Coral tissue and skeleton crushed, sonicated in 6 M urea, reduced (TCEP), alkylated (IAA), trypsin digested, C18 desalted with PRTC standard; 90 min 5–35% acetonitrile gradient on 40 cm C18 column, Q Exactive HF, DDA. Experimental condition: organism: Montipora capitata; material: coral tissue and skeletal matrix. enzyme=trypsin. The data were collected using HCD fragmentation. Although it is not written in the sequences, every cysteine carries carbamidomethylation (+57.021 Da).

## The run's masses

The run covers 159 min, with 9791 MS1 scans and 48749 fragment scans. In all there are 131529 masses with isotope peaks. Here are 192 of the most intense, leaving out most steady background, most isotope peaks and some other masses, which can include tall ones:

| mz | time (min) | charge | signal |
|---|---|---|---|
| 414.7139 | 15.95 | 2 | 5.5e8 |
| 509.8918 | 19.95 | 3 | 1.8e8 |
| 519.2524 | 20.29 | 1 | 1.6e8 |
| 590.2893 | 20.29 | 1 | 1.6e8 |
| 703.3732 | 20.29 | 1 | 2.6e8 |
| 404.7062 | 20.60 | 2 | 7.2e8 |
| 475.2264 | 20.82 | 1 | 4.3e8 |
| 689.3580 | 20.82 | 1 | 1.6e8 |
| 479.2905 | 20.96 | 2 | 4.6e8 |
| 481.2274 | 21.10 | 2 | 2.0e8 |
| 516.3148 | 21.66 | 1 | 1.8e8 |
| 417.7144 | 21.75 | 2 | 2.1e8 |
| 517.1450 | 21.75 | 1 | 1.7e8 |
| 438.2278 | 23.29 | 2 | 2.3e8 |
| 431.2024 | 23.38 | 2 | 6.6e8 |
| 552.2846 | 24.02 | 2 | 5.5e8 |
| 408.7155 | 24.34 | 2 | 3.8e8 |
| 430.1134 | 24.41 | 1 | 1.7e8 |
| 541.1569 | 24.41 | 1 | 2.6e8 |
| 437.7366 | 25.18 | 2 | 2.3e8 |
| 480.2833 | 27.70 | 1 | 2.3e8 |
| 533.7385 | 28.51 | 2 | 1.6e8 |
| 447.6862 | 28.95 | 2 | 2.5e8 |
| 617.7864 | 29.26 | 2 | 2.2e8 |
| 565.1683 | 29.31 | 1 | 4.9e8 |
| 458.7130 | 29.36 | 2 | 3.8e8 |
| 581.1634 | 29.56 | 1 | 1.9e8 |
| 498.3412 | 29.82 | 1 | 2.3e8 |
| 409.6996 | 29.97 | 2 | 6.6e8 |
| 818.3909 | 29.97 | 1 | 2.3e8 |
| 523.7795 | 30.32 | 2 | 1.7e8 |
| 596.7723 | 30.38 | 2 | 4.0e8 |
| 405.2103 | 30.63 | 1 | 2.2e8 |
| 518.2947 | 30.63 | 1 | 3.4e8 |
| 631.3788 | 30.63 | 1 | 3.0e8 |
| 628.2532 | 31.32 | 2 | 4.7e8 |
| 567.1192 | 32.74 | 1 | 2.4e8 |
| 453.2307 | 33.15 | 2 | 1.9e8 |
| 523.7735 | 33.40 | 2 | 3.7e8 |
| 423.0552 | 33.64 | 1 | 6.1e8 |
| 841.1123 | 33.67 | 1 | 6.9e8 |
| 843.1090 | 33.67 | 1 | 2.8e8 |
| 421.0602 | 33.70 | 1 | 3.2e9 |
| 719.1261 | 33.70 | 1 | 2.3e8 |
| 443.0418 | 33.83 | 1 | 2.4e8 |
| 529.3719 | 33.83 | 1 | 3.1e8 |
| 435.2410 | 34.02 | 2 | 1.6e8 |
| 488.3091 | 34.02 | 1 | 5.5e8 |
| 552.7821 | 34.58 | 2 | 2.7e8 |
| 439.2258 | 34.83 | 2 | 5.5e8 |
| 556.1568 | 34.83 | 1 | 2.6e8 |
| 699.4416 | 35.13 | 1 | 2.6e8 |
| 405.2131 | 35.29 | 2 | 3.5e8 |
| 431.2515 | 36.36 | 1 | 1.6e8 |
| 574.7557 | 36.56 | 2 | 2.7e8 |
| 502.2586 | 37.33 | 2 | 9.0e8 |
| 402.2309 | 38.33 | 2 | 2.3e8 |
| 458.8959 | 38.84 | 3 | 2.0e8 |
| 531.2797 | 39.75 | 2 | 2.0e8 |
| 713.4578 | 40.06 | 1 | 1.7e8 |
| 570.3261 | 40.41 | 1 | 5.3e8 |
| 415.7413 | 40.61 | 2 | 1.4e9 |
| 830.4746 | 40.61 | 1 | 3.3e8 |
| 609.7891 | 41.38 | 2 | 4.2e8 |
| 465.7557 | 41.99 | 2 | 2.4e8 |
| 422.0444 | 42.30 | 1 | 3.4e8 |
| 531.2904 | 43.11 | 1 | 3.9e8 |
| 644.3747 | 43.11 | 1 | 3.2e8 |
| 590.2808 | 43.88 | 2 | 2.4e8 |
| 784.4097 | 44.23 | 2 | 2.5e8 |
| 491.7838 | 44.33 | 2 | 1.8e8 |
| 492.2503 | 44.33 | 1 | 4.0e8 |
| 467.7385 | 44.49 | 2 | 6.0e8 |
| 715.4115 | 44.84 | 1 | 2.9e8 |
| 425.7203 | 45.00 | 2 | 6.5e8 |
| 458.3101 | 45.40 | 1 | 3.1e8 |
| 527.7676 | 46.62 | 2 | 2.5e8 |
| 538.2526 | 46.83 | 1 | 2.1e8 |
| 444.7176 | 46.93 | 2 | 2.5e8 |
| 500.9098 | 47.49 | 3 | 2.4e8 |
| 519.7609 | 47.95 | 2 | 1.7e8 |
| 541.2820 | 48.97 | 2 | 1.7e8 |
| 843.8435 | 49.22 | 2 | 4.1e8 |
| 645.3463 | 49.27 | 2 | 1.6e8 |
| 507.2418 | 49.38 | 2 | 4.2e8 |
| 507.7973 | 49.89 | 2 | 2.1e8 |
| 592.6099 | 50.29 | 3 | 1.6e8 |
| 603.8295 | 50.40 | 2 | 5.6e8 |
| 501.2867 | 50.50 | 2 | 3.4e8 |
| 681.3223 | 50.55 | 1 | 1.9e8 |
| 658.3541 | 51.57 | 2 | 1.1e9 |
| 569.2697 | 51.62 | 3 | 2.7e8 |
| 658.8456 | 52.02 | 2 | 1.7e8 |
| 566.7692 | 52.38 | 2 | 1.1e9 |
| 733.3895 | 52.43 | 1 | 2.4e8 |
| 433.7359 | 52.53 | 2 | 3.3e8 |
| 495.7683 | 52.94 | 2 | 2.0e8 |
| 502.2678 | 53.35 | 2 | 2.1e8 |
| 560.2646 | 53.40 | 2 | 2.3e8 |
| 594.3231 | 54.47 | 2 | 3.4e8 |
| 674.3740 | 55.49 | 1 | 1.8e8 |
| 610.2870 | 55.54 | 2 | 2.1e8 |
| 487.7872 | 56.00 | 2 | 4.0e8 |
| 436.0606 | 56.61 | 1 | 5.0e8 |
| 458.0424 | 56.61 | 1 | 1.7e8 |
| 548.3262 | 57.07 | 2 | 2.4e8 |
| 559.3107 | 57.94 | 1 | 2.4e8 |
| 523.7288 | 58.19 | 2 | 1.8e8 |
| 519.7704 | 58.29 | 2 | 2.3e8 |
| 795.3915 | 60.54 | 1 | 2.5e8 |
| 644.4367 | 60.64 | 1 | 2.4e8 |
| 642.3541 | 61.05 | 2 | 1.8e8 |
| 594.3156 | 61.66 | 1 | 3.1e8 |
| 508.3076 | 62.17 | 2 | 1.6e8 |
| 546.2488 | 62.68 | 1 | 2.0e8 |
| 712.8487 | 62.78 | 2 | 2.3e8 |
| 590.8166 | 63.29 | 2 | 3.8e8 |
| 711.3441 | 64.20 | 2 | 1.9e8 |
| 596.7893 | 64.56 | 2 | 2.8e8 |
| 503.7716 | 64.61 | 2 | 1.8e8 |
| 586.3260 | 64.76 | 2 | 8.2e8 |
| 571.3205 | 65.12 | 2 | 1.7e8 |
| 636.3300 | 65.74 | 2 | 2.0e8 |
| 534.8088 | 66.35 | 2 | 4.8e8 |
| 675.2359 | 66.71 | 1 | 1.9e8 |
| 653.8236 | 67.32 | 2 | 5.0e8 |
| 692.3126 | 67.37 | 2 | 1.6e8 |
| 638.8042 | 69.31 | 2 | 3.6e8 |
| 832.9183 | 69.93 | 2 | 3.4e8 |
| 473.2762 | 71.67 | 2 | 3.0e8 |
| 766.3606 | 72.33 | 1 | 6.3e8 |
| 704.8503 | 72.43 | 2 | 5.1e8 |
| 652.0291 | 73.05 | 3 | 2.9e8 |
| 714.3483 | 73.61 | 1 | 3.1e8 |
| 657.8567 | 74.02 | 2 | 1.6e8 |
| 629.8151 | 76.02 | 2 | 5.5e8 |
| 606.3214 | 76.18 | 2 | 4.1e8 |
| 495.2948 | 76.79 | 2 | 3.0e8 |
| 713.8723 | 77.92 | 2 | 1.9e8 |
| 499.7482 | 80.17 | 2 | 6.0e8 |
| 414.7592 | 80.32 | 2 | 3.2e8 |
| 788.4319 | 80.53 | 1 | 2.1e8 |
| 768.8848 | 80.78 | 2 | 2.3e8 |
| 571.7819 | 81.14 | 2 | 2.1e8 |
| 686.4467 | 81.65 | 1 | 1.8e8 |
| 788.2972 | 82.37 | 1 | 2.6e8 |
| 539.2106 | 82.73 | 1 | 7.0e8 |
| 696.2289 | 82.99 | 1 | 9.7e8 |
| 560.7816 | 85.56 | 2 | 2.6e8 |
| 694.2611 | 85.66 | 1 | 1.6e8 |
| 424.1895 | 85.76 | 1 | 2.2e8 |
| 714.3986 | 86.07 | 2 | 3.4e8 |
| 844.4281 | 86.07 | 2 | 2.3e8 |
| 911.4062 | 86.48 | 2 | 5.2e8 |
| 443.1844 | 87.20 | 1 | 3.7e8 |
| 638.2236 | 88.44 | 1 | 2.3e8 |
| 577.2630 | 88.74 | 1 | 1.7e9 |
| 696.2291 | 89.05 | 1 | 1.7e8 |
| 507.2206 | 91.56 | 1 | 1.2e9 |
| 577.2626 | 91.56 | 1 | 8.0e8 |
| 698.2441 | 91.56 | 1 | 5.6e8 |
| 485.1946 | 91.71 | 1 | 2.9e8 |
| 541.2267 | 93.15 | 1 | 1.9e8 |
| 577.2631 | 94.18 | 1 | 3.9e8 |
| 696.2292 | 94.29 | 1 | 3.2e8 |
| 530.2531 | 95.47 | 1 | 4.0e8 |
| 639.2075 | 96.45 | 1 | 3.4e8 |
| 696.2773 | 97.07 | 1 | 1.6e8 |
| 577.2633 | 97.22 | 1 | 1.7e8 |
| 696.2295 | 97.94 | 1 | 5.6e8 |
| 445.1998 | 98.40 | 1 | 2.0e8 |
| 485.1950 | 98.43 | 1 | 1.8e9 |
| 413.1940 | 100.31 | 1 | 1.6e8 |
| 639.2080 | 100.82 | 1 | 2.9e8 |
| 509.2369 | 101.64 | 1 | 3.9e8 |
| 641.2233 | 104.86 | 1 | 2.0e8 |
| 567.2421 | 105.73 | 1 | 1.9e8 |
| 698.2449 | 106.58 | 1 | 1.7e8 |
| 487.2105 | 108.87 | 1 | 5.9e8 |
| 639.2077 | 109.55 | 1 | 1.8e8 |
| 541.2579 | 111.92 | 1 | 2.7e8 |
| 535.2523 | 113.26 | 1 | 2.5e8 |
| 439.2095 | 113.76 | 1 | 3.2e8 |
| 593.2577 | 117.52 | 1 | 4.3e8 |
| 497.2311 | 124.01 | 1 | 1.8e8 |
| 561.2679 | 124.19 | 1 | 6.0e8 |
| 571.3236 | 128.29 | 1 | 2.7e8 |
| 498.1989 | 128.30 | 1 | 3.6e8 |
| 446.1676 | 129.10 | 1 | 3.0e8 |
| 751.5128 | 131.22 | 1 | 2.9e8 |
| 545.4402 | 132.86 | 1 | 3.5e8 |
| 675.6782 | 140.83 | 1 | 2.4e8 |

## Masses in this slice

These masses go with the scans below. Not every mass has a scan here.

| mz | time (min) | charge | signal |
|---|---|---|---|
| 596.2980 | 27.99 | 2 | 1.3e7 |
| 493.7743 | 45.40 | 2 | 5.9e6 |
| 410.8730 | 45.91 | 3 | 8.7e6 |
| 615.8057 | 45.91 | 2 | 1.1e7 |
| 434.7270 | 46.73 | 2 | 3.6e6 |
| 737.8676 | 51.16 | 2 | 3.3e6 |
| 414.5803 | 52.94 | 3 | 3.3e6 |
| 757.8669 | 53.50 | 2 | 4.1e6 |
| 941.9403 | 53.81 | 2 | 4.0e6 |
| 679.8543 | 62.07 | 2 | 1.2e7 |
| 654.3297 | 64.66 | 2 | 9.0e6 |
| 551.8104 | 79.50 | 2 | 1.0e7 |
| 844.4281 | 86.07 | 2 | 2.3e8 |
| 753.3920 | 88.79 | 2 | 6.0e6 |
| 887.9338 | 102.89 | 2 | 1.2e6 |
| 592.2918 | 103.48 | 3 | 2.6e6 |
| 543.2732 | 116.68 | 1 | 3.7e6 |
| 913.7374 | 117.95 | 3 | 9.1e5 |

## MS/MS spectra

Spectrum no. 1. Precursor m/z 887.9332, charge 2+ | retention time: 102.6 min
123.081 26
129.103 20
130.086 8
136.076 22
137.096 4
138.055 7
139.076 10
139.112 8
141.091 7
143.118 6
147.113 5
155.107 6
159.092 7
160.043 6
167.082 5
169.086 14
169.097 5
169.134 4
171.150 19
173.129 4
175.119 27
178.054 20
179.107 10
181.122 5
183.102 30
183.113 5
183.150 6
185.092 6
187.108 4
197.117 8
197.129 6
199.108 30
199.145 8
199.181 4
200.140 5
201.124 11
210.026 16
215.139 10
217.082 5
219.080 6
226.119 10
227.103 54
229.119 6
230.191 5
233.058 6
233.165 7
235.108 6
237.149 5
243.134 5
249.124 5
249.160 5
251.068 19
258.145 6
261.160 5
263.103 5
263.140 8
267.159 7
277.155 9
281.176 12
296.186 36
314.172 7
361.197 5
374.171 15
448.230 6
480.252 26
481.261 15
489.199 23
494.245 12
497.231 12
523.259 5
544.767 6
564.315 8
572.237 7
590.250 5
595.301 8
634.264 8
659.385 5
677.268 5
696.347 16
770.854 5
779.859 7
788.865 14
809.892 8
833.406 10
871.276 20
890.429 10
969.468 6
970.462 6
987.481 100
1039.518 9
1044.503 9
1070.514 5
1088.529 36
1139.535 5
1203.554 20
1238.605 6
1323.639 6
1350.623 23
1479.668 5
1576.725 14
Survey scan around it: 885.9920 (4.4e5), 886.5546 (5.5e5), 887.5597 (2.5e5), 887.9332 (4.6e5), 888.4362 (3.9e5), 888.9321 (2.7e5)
Labelled peaks:
y8 987.481
y9 1088.529
y1 175.119
y11 1350.623
PEFD internal 489.199
y10 1203.554
a2 171.150
y5 696.347
PEF internal 374.171
y13++ 788.865
y13 1576.725
y8++ 494.245
y6 833.406
y7 890.429
y4 595.301
b2 199.145
y13-H2O++ 779.859
imm. W 159.092
y8-NH3 970.462
y9++ 544.767
y8-H2O 969.468
y3 448.230
PEFDT internal 590.250
y12 1479.668
y2 361.197
y9-H2O 1070.514
Assignment: VVPEFDTPGHTFSWR - very strong

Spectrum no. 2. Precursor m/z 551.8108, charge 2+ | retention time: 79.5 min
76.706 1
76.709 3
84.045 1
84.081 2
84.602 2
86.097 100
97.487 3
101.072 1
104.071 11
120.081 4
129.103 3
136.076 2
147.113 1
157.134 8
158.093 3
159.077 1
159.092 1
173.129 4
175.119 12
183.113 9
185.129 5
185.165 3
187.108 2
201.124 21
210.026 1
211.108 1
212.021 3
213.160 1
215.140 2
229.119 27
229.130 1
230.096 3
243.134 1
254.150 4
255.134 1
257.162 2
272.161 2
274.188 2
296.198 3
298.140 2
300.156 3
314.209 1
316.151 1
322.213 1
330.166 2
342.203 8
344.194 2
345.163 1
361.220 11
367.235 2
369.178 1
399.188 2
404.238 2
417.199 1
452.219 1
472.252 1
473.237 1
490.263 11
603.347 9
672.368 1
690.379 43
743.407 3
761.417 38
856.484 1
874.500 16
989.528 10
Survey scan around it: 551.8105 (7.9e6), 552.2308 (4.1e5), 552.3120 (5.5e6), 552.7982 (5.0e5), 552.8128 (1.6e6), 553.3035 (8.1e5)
Labelled peaks:
imm. L/I 86.097
y6 690.379
y7 761.417
b2 229.119
a2 201.124
y8 874.500
y1 175.119
y3 361.220
y4 490.263
y9 989.528
y5 603.347
LA-CO internal 157.134
b3 342.203
LA internal 185.129
LAS-H2O internal 254.150
y1-NH3 158.093
y7-H2O 743.407
DLA internal 300.156
y2 274.188
y2-NH3 257.162
SLE internal 330.166
SV internal 187.108
LAS internal 272.161
y3-NH3 344.194
ESV-H2O internal 298.140
LE-CO internal 215.140
a3 314.209
y4-NH3 473.237
y8-H2O 856.484
SLES internal 417.199
y6-H2O 672.368
imm. E-H2O 84.045
AS internal 159.077
LE internal 243.134
b2-H2O 211.108
y4-H2O 472.252
ESV internal 316.151
Assignment: LDLASLESVR - very strong

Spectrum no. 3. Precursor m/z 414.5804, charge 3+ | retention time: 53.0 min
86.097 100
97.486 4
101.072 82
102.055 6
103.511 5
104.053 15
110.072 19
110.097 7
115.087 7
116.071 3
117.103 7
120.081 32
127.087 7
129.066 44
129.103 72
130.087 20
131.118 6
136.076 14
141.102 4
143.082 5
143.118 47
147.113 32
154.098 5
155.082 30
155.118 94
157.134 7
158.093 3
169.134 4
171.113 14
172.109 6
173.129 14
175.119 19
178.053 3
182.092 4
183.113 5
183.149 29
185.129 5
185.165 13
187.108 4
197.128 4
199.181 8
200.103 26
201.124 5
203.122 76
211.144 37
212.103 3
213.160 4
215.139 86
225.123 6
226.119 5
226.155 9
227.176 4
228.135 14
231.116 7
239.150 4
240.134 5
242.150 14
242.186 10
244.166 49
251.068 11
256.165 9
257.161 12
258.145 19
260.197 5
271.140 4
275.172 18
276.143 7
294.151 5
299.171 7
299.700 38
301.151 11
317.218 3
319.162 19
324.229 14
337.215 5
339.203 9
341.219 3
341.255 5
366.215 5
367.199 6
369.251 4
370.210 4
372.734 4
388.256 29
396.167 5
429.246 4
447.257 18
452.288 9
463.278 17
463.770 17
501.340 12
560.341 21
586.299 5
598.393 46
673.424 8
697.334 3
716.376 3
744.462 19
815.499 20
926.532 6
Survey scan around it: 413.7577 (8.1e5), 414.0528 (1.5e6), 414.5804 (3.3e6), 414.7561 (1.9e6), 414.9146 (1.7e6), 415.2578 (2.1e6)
Labelled peaks:
imm. L/I 86.097
a2 101.072
y1-H2O 129.103
b2 129.066
y1 147.113
b3 200.103
y5 560.341
y8 815.499
y1-NH3 130.087
y7 744.462
y3 319.162
y4 447.257
y9-NH3++ 463.770
y9-H2O++ 463.278
AAV internal 242.150
y3-H2O 301.151
AAI internal 256.165
y6 673.424
b4 299.171
a3 172.109
y9-NH3 926.532
y6++ 337.215
b3-H2O 182.092
y4-H2O 429.246
AAVQ internal 370.210
y7++ 372.734
QAA internal 271.140
AAIL internal 369.251
Assignment: GAAVQAAILKGDK - very strong

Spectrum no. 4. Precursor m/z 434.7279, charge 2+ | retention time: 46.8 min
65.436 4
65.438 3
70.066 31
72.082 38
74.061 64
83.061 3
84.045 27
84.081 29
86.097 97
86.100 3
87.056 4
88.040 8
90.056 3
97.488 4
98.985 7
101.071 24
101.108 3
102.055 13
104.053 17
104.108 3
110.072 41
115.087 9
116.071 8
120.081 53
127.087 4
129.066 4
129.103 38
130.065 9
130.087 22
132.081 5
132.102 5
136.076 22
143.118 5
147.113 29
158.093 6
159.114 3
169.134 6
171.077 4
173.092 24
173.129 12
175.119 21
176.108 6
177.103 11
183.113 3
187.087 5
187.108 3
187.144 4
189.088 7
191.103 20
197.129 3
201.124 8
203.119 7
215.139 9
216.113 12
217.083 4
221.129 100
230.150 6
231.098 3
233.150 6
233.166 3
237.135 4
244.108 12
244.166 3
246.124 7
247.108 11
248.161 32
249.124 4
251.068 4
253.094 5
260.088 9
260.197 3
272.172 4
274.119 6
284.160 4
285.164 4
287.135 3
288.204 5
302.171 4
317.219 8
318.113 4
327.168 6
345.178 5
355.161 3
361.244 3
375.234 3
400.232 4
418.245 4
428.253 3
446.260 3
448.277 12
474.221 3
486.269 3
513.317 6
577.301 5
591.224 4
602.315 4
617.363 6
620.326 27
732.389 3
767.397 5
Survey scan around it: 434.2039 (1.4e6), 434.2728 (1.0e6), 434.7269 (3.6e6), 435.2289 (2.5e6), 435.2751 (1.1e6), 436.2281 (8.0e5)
Labelled peaks:
a2 221.129
imm. L/I 86.097
a1 74.061
imm. F 120.081
y1-H2O 129.103
y2 248.161
y1 147.113
imm. K-NH3 84.081
y6 620.326
y1-NH3 130.087
y4 448.277
GDS internal 260.088
imm. D 88.040
y2-H2O 230.150
y7 767.397
SIT internal 302.171
b2 249.124
y6-H2O 602.315
SIT-H2O internal 284.160
imm. K 101.108
y3 361.244
Assignment: TFGDSITK - very strong

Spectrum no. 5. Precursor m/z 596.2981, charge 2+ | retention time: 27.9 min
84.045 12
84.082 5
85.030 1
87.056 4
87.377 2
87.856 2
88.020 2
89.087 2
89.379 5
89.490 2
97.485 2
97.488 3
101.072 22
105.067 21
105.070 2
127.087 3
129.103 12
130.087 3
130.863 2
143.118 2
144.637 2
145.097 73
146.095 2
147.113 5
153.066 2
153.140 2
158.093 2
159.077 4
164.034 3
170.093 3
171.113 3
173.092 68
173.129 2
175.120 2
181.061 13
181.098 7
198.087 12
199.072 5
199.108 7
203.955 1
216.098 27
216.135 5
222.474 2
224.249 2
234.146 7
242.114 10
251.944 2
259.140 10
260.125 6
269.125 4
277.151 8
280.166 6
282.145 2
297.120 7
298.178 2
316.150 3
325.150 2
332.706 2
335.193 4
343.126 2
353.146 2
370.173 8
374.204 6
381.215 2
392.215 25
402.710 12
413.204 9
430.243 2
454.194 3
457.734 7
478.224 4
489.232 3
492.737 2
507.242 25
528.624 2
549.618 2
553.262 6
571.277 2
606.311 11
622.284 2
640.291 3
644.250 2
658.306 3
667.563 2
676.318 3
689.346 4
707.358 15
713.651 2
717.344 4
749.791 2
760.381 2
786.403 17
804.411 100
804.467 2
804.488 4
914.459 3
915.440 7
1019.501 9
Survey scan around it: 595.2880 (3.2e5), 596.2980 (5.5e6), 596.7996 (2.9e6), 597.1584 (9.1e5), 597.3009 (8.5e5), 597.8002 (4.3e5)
Labelled peaks:
y8 804.411
a2 145.097
b2 173.092
SQ internal 216.098
y4 392.215
y5 507.242
imm. Q 101.072
y8-H2O 786.403
y7 707.358
SQ-H2O internal 198.087
imm. Q-NH3 84.045
y8++ 402.710
y1-H2O 129.103
y6 606.311
b3-H2O 242.114
PTVD internal 413.204
y10 1019.501
b4-H2O 370.173
PT internal 199.108
y2 234.146
PT-H2O internal 181.098
y9-H2O++ 457.734
y9-NH3 915.440
b3 260.125
y4-H2O 374.204
PTV-H2O internal 280.166
imm. K-NH3 84.082
y2-H2O 216.135
y1 147.113
AS internal 159.077
y7-H2O 689.346
y3 335.193
y5-H2O 489.232
PT-CO internal 171.113
y9-H2O 914.459
y1-NH3 130.087
TVD internal 316.150
PTV internal 298.178
PTVDGT internal 571.277
Assignment: TASQPTVDGTSK - very strong

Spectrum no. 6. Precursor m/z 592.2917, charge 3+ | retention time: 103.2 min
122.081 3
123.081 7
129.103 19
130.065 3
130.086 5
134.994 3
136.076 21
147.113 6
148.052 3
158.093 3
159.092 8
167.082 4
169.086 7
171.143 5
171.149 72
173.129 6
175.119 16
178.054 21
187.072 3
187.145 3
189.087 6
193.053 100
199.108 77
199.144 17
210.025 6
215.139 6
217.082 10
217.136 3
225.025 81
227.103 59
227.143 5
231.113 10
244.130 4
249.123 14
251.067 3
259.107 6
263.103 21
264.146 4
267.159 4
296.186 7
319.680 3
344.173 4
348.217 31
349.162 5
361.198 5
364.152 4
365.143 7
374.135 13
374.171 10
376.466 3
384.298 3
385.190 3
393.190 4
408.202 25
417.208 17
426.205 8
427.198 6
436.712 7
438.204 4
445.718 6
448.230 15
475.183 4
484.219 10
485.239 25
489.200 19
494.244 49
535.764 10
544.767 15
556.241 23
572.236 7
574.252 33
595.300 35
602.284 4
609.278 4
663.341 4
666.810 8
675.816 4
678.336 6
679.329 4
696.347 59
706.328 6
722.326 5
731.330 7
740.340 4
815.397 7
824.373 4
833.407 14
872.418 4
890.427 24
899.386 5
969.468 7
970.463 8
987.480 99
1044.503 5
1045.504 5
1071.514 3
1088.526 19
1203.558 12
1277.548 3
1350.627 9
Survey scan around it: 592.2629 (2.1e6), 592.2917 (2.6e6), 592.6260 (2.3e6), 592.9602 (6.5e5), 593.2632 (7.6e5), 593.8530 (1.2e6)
Same neutral mass as scan 1, at another charge. The peaks in common include that scan's y6, y7, y8, y8++, y9, y9++, y10 and y11.
Labelled peaks:
y8 987.480
TP internal 199.108
a2 171.149
PE internal 227.103
y5 696.347
y8++ 494.244
y4 595.300
y8-H2O++ 485.239
y6-H2O++ 408.202
y7 890.427
FD internal 263.103
PEFD internal 489.200
y9 1088.526
y6++ 417.208
b2 199.144
y1 175.119
y9++ 544.767
y3 448.230
y6 833.407
TF internal 249.123
y10 1203.558
y9-H2O++ 535.764
DT internal 217.082
TF-H2O internal 231.113
PEF internal 374.171
y11 1350.627
imm. W 159.092
y11-H2O++ 666.810
y8-NH3 970.463
y8-H2O 969.468
y6-H2O 815.397
y12-H2O++ 731.330
y7-H2O++ 436.712
y5-H2O 678.336
DT-CO internal 189.087
y7++ 445.718
y2 361.198
y2-NH3 344.173
TPGH internal 393.190
y11++ 675.816
FDT internal 364.152
y10++ 602.284
y12++ 740.340
y7-H2O 872.418
y1-NH3 158.093
Assignment: VVPEFDTPGHTFSWR - very strong

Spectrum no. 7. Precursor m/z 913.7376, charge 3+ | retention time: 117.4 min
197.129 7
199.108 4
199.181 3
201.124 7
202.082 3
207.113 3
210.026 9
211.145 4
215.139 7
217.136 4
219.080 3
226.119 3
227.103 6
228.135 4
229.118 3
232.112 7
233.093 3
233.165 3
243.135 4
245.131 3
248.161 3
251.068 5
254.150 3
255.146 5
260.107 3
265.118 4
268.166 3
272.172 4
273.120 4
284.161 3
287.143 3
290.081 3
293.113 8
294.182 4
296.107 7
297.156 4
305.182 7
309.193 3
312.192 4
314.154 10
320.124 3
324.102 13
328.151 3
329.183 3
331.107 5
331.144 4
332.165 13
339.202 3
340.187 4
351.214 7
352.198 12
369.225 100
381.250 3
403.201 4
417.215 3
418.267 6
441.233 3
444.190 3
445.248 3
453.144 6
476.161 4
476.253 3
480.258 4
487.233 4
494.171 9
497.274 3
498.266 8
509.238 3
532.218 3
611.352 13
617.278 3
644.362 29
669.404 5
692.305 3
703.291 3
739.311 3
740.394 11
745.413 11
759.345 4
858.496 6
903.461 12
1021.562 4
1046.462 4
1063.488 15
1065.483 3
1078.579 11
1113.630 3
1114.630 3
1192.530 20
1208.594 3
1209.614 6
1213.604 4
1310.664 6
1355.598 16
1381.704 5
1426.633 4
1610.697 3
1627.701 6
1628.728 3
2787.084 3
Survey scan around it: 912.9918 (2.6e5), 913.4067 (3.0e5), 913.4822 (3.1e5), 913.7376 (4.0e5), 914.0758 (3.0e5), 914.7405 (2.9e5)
Labelled peaks: none
Assignment: no confident match

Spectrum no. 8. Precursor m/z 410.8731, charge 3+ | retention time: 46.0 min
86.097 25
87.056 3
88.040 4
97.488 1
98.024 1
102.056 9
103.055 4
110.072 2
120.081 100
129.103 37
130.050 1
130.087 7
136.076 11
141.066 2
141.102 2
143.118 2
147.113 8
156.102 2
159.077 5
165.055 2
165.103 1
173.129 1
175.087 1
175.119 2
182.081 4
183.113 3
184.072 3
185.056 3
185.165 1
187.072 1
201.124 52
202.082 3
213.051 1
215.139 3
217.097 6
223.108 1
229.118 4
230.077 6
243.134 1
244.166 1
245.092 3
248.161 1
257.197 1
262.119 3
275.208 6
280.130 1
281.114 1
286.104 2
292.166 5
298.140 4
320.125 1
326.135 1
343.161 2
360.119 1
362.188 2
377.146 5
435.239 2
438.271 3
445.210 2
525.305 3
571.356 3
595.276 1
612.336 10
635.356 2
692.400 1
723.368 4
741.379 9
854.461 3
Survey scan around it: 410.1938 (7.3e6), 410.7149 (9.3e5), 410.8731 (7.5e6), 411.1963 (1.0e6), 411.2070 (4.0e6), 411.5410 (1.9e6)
Labelled peaks:
imm. F 120.081
DL-CO internal 201.124
y1-H2O 129.103
imm. L/I 86.097
imm. Y 136.076
y5 612.336
imm. E 102.056
y6 741.379
y1 147.113
y1-NH3 130.087
ND internal 230.077
y2 275.208
YK internal 292.166
b3 377.146
DL internal 229.118
imm. D 88.040
y6-H2O 723.368
y4 525.305
b2 262.119
ND-CO internal 202.082
imm. N 87.056
b2-NH3 245.092
y3 438.271
LE-CO internal 215.139
y7 854.461
y6-H2O++ 362.188
NDL internal 343.161
y2-H2O 257.197
LE internal 243.134
b3-NH3 360.119
Assignment: FNDLESSYKK - very strong

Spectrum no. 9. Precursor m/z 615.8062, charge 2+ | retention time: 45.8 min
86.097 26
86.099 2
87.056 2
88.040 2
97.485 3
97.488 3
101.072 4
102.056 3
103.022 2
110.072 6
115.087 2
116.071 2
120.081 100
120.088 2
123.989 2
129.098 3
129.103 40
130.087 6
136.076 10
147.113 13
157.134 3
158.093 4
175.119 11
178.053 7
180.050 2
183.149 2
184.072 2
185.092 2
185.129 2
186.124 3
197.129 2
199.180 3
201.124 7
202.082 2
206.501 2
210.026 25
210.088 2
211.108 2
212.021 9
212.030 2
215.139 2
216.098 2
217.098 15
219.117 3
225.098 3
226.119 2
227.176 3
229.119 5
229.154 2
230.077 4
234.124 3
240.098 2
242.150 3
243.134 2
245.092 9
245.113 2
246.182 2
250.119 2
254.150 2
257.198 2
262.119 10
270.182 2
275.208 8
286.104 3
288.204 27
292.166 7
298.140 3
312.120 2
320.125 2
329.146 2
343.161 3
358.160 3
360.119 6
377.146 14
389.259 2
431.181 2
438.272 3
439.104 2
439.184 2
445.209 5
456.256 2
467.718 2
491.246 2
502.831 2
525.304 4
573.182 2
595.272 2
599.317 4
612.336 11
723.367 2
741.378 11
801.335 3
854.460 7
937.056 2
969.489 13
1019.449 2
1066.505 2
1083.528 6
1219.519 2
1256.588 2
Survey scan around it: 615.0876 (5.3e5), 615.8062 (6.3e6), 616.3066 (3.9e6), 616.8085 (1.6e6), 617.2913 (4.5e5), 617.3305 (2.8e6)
Same neutral mass as scan 8, at another charge and at about the same time. The peaks in common include scan 8's b3, y1, y2, y3, y4, y5, y6 and y7.
Labelled peaks:
imm. F 120.081
y1-H2O 129.103
imm. L/I 86.097
b3 377.146
y8 969.489
y1 147.113
y5 612.336
y6 741.378
b2 262.119
imm. Y 136.076
b2-NH3 245.092
y2 275.208
YK internal 292.166
y7 854.460
DL-CO internal 201.124
y1-NH3 130.087
b3-NH3 360.119
y9 1083.528
DL internal 229.119
y4 525.304
ND internal 230.077
NDL internal 343.161
y3 438.272
imm. E 102.056
DLE internal 358.160
a2 234.124
y6-H2O 723.367
y2-H2O 257.198
LE internal 243.134
imm. D 88.040
ND-CO internal 202.082
imm. N 87.056
LE-CO internal 215.139
Assignment: FNDLESSYKK - very strong

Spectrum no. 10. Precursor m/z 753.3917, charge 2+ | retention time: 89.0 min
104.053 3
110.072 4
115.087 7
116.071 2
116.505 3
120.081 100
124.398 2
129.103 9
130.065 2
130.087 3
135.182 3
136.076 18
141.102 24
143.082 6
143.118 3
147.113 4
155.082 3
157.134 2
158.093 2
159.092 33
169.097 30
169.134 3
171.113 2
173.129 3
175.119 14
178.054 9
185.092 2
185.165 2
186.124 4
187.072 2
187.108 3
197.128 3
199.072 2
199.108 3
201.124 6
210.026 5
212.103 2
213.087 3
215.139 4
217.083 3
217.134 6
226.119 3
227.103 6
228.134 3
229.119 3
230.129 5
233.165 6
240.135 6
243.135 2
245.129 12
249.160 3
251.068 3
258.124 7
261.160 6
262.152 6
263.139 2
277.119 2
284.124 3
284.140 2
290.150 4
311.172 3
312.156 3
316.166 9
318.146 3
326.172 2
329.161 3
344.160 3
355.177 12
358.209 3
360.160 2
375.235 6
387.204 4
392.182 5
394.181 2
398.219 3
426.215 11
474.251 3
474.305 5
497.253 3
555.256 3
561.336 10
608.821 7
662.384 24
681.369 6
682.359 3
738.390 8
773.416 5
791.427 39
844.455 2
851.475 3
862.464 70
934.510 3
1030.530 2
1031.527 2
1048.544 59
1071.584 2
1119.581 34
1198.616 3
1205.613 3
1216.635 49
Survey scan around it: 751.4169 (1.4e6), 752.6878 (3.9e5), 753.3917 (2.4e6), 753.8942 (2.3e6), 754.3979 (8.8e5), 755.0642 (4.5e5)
Labelled peaks: none
Assignment: no confident match

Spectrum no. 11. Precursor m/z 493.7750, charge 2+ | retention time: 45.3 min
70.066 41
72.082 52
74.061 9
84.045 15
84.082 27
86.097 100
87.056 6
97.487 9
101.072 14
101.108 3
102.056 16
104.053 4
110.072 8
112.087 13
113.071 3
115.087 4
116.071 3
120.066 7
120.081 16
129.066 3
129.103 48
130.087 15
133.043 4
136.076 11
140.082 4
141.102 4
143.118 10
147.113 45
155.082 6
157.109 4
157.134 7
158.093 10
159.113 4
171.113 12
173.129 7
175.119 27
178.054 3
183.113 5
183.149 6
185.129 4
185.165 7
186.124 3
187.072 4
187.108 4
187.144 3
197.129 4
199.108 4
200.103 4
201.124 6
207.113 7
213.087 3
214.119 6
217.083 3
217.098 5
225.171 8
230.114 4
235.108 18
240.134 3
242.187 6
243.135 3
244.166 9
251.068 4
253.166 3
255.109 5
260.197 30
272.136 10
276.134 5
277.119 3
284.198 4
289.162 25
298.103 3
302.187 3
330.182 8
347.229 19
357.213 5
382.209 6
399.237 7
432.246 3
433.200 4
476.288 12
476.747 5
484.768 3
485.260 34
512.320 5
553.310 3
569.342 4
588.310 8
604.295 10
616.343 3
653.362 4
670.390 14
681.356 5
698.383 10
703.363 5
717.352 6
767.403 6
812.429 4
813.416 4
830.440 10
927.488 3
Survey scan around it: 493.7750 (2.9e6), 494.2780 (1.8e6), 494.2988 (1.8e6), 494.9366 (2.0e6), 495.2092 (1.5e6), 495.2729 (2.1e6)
Labelled peaks:
imm. L/I 86.097
p-NH3++ 485.260
y1 175.119
y2 289.162
imm. E 102.056
imm. E-H2O 84.045
a6 670.390
imm. R-NH3 112.087
y1-NH3 158.093
b6 698.383
y2-NH3 272.136
y7 830.440
y5 588.310
b3 399.237
y6 717.352
imm. N 87.056
b3-NH3 382.209
b6-NH3 681.356
b4 512.320
y1-H2O 157.109
b5 569.342
b7 812.429
y7-NH3 813.416
p-H2O++ 484.768
b2-NH3 253.166
Assignment: RLELGENR - very strong

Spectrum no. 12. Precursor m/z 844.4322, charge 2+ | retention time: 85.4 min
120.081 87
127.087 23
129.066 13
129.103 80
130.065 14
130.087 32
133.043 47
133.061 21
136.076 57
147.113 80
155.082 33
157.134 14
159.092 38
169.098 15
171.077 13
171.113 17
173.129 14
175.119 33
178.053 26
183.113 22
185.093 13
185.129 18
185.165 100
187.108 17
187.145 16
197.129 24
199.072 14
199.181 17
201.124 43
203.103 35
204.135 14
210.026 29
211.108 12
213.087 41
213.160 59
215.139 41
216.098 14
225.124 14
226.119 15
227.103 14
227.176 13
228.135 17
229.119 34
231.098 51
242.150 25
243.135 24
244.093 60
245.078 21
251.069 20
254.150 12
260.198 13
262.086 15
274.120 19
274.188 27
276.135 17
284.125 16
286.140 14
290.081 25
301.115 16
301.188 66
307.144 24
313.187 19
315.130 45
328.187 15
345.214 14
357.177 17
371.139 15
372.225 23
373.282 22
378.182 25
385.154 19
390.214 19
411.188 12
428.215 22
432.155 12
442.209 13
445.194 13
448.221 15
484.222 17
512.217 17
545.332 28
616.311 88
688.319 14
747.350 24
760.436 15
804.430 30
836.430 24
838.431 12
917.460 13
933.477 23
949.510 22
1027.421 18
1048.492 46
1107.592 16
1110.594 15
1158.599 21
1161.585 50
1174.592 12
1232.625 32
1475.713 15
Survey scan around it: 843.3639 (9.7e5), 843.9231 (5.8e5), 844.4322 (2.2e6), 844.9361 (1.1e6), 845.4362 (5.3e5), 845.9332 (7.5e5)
Labelled peaks:
a2 185.165
y1 147.113
y1-H2O 129.103
b2 213.160
y10 1161.585
y9 1048.492
DQA internal 315.130
y11 1232.625
y1-NH3 130.087
y7 804.430
y5 545.332
y8 933.477
y3 373.282
LDQA internal 428.215
QAL internal 313.187
LDQ internal 357.177
QGD internal 301.115
b3 328.187
y13 1475.713
GDL internal 286.140
y2 260.198
MQGD internal 432.155
Assignment: VLDQALDEMQGDLIK - very strong

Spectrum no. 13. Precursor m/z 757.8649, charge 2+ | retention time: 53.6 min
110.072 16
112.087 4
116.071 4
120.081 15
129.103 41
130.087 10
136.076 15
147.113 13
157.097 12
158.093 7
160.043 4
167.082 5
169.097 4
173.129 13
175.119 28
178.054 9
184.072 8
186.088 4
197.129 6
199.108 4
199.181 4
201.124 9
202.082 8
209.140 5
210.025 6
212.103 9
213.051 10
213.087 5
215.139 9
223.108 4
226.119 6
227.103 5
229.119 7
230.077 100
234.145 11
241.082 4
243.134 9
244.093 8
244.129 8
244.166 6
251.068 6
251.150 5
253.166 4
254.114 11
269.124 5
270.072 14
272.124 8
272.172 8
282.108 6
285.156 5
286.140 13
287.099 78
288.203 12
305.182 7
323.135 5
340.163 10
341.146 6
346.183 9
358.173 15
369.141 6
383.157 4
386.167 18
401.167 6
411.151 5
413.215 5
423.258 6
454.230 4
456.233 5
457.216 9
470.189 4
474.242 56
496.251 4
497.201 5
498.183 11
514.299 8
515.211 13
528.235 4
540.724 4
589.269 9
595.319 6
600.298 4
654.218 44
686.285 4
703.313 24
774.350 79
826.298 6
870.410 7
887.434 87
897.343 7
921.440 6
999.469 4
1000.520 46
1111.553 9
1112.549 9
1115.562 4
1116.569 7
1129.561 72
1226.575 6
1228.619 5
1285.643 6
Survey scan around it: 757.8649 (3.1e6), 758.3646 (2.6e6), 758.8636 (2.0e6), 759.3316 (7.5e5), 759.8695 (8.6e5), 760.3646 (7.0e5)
Labelled peaks:
b2 230.077
y8 887.434
y7 774.350
b3 287.099
y10 1129.561
y4 474.242
y9 1000.520
GV-CO internal 129.103
y1 175.119
y6 703.313
b4 386.167
a4 358.173
b3-NH3 270.072
b5 515.211
GVE internal 286.140
GV internal 157.097
b5-NH3 498.183
b2-NH3 213.051
y10-H2O 13C 1112.549
VE-CO internal 201.124
EI internal 243.134
y10-H2O 1111.553
y4-NH3 457.216
EI-CO internal 215.139
y3 346.183
y5 589.269
a2 202.082
DGV internal 272.124
DQ internal 244.093
VE internal 229.119
y8-NH3 870.410
y1-NH3 158.093
b12 1226.575
y12 1285.643
b4-NH3 369.141
DGVE internal 401.167
y11 1228.619
b5-H2O 497.201
y4-H2O 456.233
AN internal 186.088
y6-NH3 686.285
imm. R-NH3 112.087
Assignment: NDGVEIIANDQGNR - very strong

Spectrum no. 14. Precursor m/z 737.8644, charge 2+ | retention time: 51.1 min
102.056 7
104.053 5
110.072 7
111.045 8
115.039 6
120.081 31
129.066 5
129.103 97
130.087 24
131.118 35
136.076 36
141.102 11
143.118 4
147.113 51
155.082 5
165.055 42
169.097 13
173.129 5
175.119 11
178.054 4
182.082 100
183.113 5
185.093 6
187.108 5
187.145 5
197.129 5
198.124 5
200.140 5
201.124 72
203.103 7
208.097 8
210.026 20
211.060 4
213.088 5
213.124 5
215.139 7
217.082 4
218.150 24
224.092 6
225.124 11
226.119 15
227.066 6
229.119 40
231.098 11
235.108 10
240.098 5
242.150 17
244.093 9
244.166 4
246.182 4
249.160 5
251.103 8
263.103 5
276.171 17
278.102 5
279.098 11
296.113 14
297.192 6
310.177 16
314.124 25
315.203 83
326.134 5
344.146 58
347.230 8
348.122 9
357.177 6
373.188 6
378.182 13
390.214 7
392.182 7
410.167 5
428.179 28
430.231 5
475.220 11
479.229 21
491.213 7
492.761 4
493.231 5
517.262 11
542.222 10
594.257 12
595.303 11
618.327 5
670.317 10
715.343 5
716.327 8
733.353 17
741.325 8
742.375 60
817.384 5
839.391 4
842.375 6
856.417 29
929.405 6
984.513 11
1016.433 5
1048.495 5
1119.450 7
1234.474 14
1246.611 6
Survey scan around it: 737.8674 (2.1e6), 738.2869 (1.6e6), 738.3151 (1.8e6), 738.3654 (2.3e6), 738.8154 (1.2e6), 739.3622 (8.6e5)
Labelled peaks:
y1-H2O 129.103
y3 315.203
a2 201.124
y7 742.375
b3 344.146
y1 147.113
b2 229.119
imm. F 120.081
y8 856.417
PQSD internal 428.179
y2 218.150
y1-NH3 130.087
b6 733.353
y9 984.513
y5 517.262
b6-NH3 716.327
b4 491.213
FKN internal 390.214
y3-H2O 297.192
y11 1246.611
b6-H2O 715.343
y2-H2O 200.140
y4 430.231
b3-H2O 326.134
y9++ 492.761
y8-NH3 839.391
Assignment: DLDFKNPQSDPAK - very strong

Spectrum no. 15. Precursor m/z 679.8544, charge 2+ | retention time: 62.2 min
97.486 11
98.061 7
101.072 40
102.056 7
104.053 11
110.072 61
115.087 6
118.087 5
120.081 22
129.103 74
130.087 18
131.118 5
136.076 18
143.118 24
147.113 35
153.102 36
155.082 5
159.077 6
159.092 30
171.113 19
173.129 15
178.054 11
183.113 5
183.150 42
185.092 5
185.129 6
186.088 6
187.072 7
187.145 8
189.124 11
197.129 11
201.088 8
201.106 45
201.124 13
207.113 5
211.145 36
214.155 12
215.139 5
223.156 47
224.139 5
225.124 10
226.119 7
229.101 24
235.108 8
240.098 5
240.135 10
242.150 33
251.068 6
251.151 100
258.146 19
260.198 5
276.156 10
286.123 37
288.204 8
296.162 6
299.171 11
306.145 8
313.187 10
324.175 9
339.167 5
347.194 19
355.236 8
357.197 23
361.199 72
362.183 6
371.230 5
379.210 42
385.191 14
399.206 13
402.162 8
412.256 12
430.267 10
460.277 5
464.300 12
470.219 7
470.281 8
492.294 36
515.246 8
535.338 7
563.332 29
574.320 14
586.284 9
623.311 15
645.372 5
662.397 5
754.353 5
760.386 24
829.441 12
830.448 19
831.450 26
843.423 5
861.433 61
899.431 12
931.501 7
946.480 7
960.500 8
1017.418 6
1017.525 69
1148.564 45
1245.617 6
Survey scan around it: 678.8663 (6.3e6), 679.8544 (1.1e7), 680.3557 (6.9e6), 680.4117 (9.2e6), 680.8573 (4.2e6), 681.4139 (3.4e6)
Labelled peaks:
y1-H2O 129.103
y10 1017.525
y8 861.433
y11 1148.564
a2 183.150
PMG internal 286.123
b2 211.145
y1 147.113
y7 760.386
y3 347.194
y2-H2O 258.146
y1-NH3 130.087
y12++ 623.311
PMGV internal 385.191
y5 574.320
b4 399.206
b9 899.431
NLA internal 299.171
imm. M 104.053
y2 276.156
b3-H2O 324.175
y9 960.500
TGEN internal 402.162
imm. E 102.056
y12 1245.617
y4 460.277
y8-H2O 843.423
Assignment: LPMGVTGENLAEK - very strong

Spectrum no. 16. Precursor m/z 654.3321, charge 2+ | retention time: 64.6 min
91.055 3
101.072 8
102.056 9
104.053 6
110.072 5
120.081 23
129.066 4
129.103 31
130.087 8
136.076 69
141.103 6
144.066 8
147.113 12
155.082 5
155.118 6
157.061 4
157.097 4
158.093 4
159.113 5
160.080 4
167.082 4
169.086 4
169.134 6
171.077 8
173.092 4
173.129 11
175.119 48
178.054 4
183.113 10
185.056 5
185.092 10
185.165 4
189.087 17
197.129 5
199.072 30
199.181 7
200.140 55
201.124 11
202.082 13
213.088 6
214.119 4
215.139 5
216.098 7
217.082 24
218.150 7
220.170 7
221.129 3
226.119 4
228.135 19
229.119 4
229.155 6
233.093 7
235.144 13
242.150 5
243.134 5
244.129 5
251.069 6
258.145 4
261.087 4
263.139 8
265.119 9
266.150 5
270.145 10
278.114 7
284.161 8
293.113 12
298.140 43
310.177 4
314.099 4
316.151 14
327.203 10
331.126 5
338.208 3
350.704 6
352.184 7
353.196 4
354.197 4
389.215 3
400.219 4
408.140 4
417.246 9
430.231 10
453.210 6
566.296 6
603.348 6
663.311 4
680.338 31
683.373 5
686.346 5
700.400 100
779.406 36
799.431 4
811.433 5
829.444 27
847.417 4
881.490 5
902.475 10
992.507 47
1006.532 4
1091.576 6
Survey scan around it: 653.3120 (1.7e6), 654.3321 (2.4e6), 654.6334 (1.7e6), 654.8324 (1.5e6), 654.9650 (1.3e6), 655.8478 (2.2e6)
Labelled peaks:
y6 700.400
imm. Y 136.076
y1 175.119
y8 992.507
b3-H2O 298.140
b2-H2O 199.072
y7 829.444
b2 217.082
a2 189.087
b3 316.151
VY-CO internal 235.144
YE internal 293.113
TV-CO internal 173.129
TV internal 201.124
PS internal 185.092
TV-H2O internal 183.113
y3 417.246
imm. E 102.056
YE-CO internal 265.119
VY internal 263.139
PSV internal 284.161
y9 1091.576
y5 603.348
y6++ 350.704
y7-H2O 811.433
LE-CO internal 215.139
y6-NH3 683.373
PSV-H2O internal 266.150
LE internal 243.134
y1-NH3 158.093
PS-CO internal 157.097
y3-NH3 400.219
PS-H2O internal 167.082
Assignment: DTVYEPSVLER - very strong

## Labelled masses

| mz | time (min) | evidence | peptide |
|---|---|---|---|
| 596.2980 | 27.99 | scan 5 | TASQPTVDGTSK |
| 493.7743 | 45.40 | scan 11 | RLELGENR |
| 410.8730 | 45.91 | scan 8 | FNDLESSYKK |
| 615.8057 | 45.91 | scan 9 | FNDLESSYKK |
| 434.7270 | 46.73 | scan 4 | TFGDSITK |
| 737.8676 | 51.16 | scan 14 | DLDFKNPQSDPAK |
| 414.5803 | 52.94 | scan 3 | GAAVQAAILKGDK |
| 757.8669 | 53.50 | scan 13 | NDGVEIIANDQGNR |
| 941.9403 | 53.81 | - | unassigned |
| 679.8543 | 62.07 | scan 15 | LPMGVTGENLAEK |
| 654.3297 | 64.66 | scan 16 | DTVYEPSVLER |
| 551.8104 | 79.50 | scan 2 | LDLASLESVR |
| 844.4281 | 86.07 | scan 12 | VLDQALDEMQGDLIK |
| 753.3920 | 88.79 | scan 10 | unassigned |
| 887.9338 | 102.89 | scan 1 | VVPEFDTPGHTFSWR |
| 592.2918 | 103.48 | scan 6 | VVPEFDTPGHTFSWR |
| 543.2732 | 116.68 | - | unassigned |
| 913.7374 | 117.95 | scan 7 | unassigned |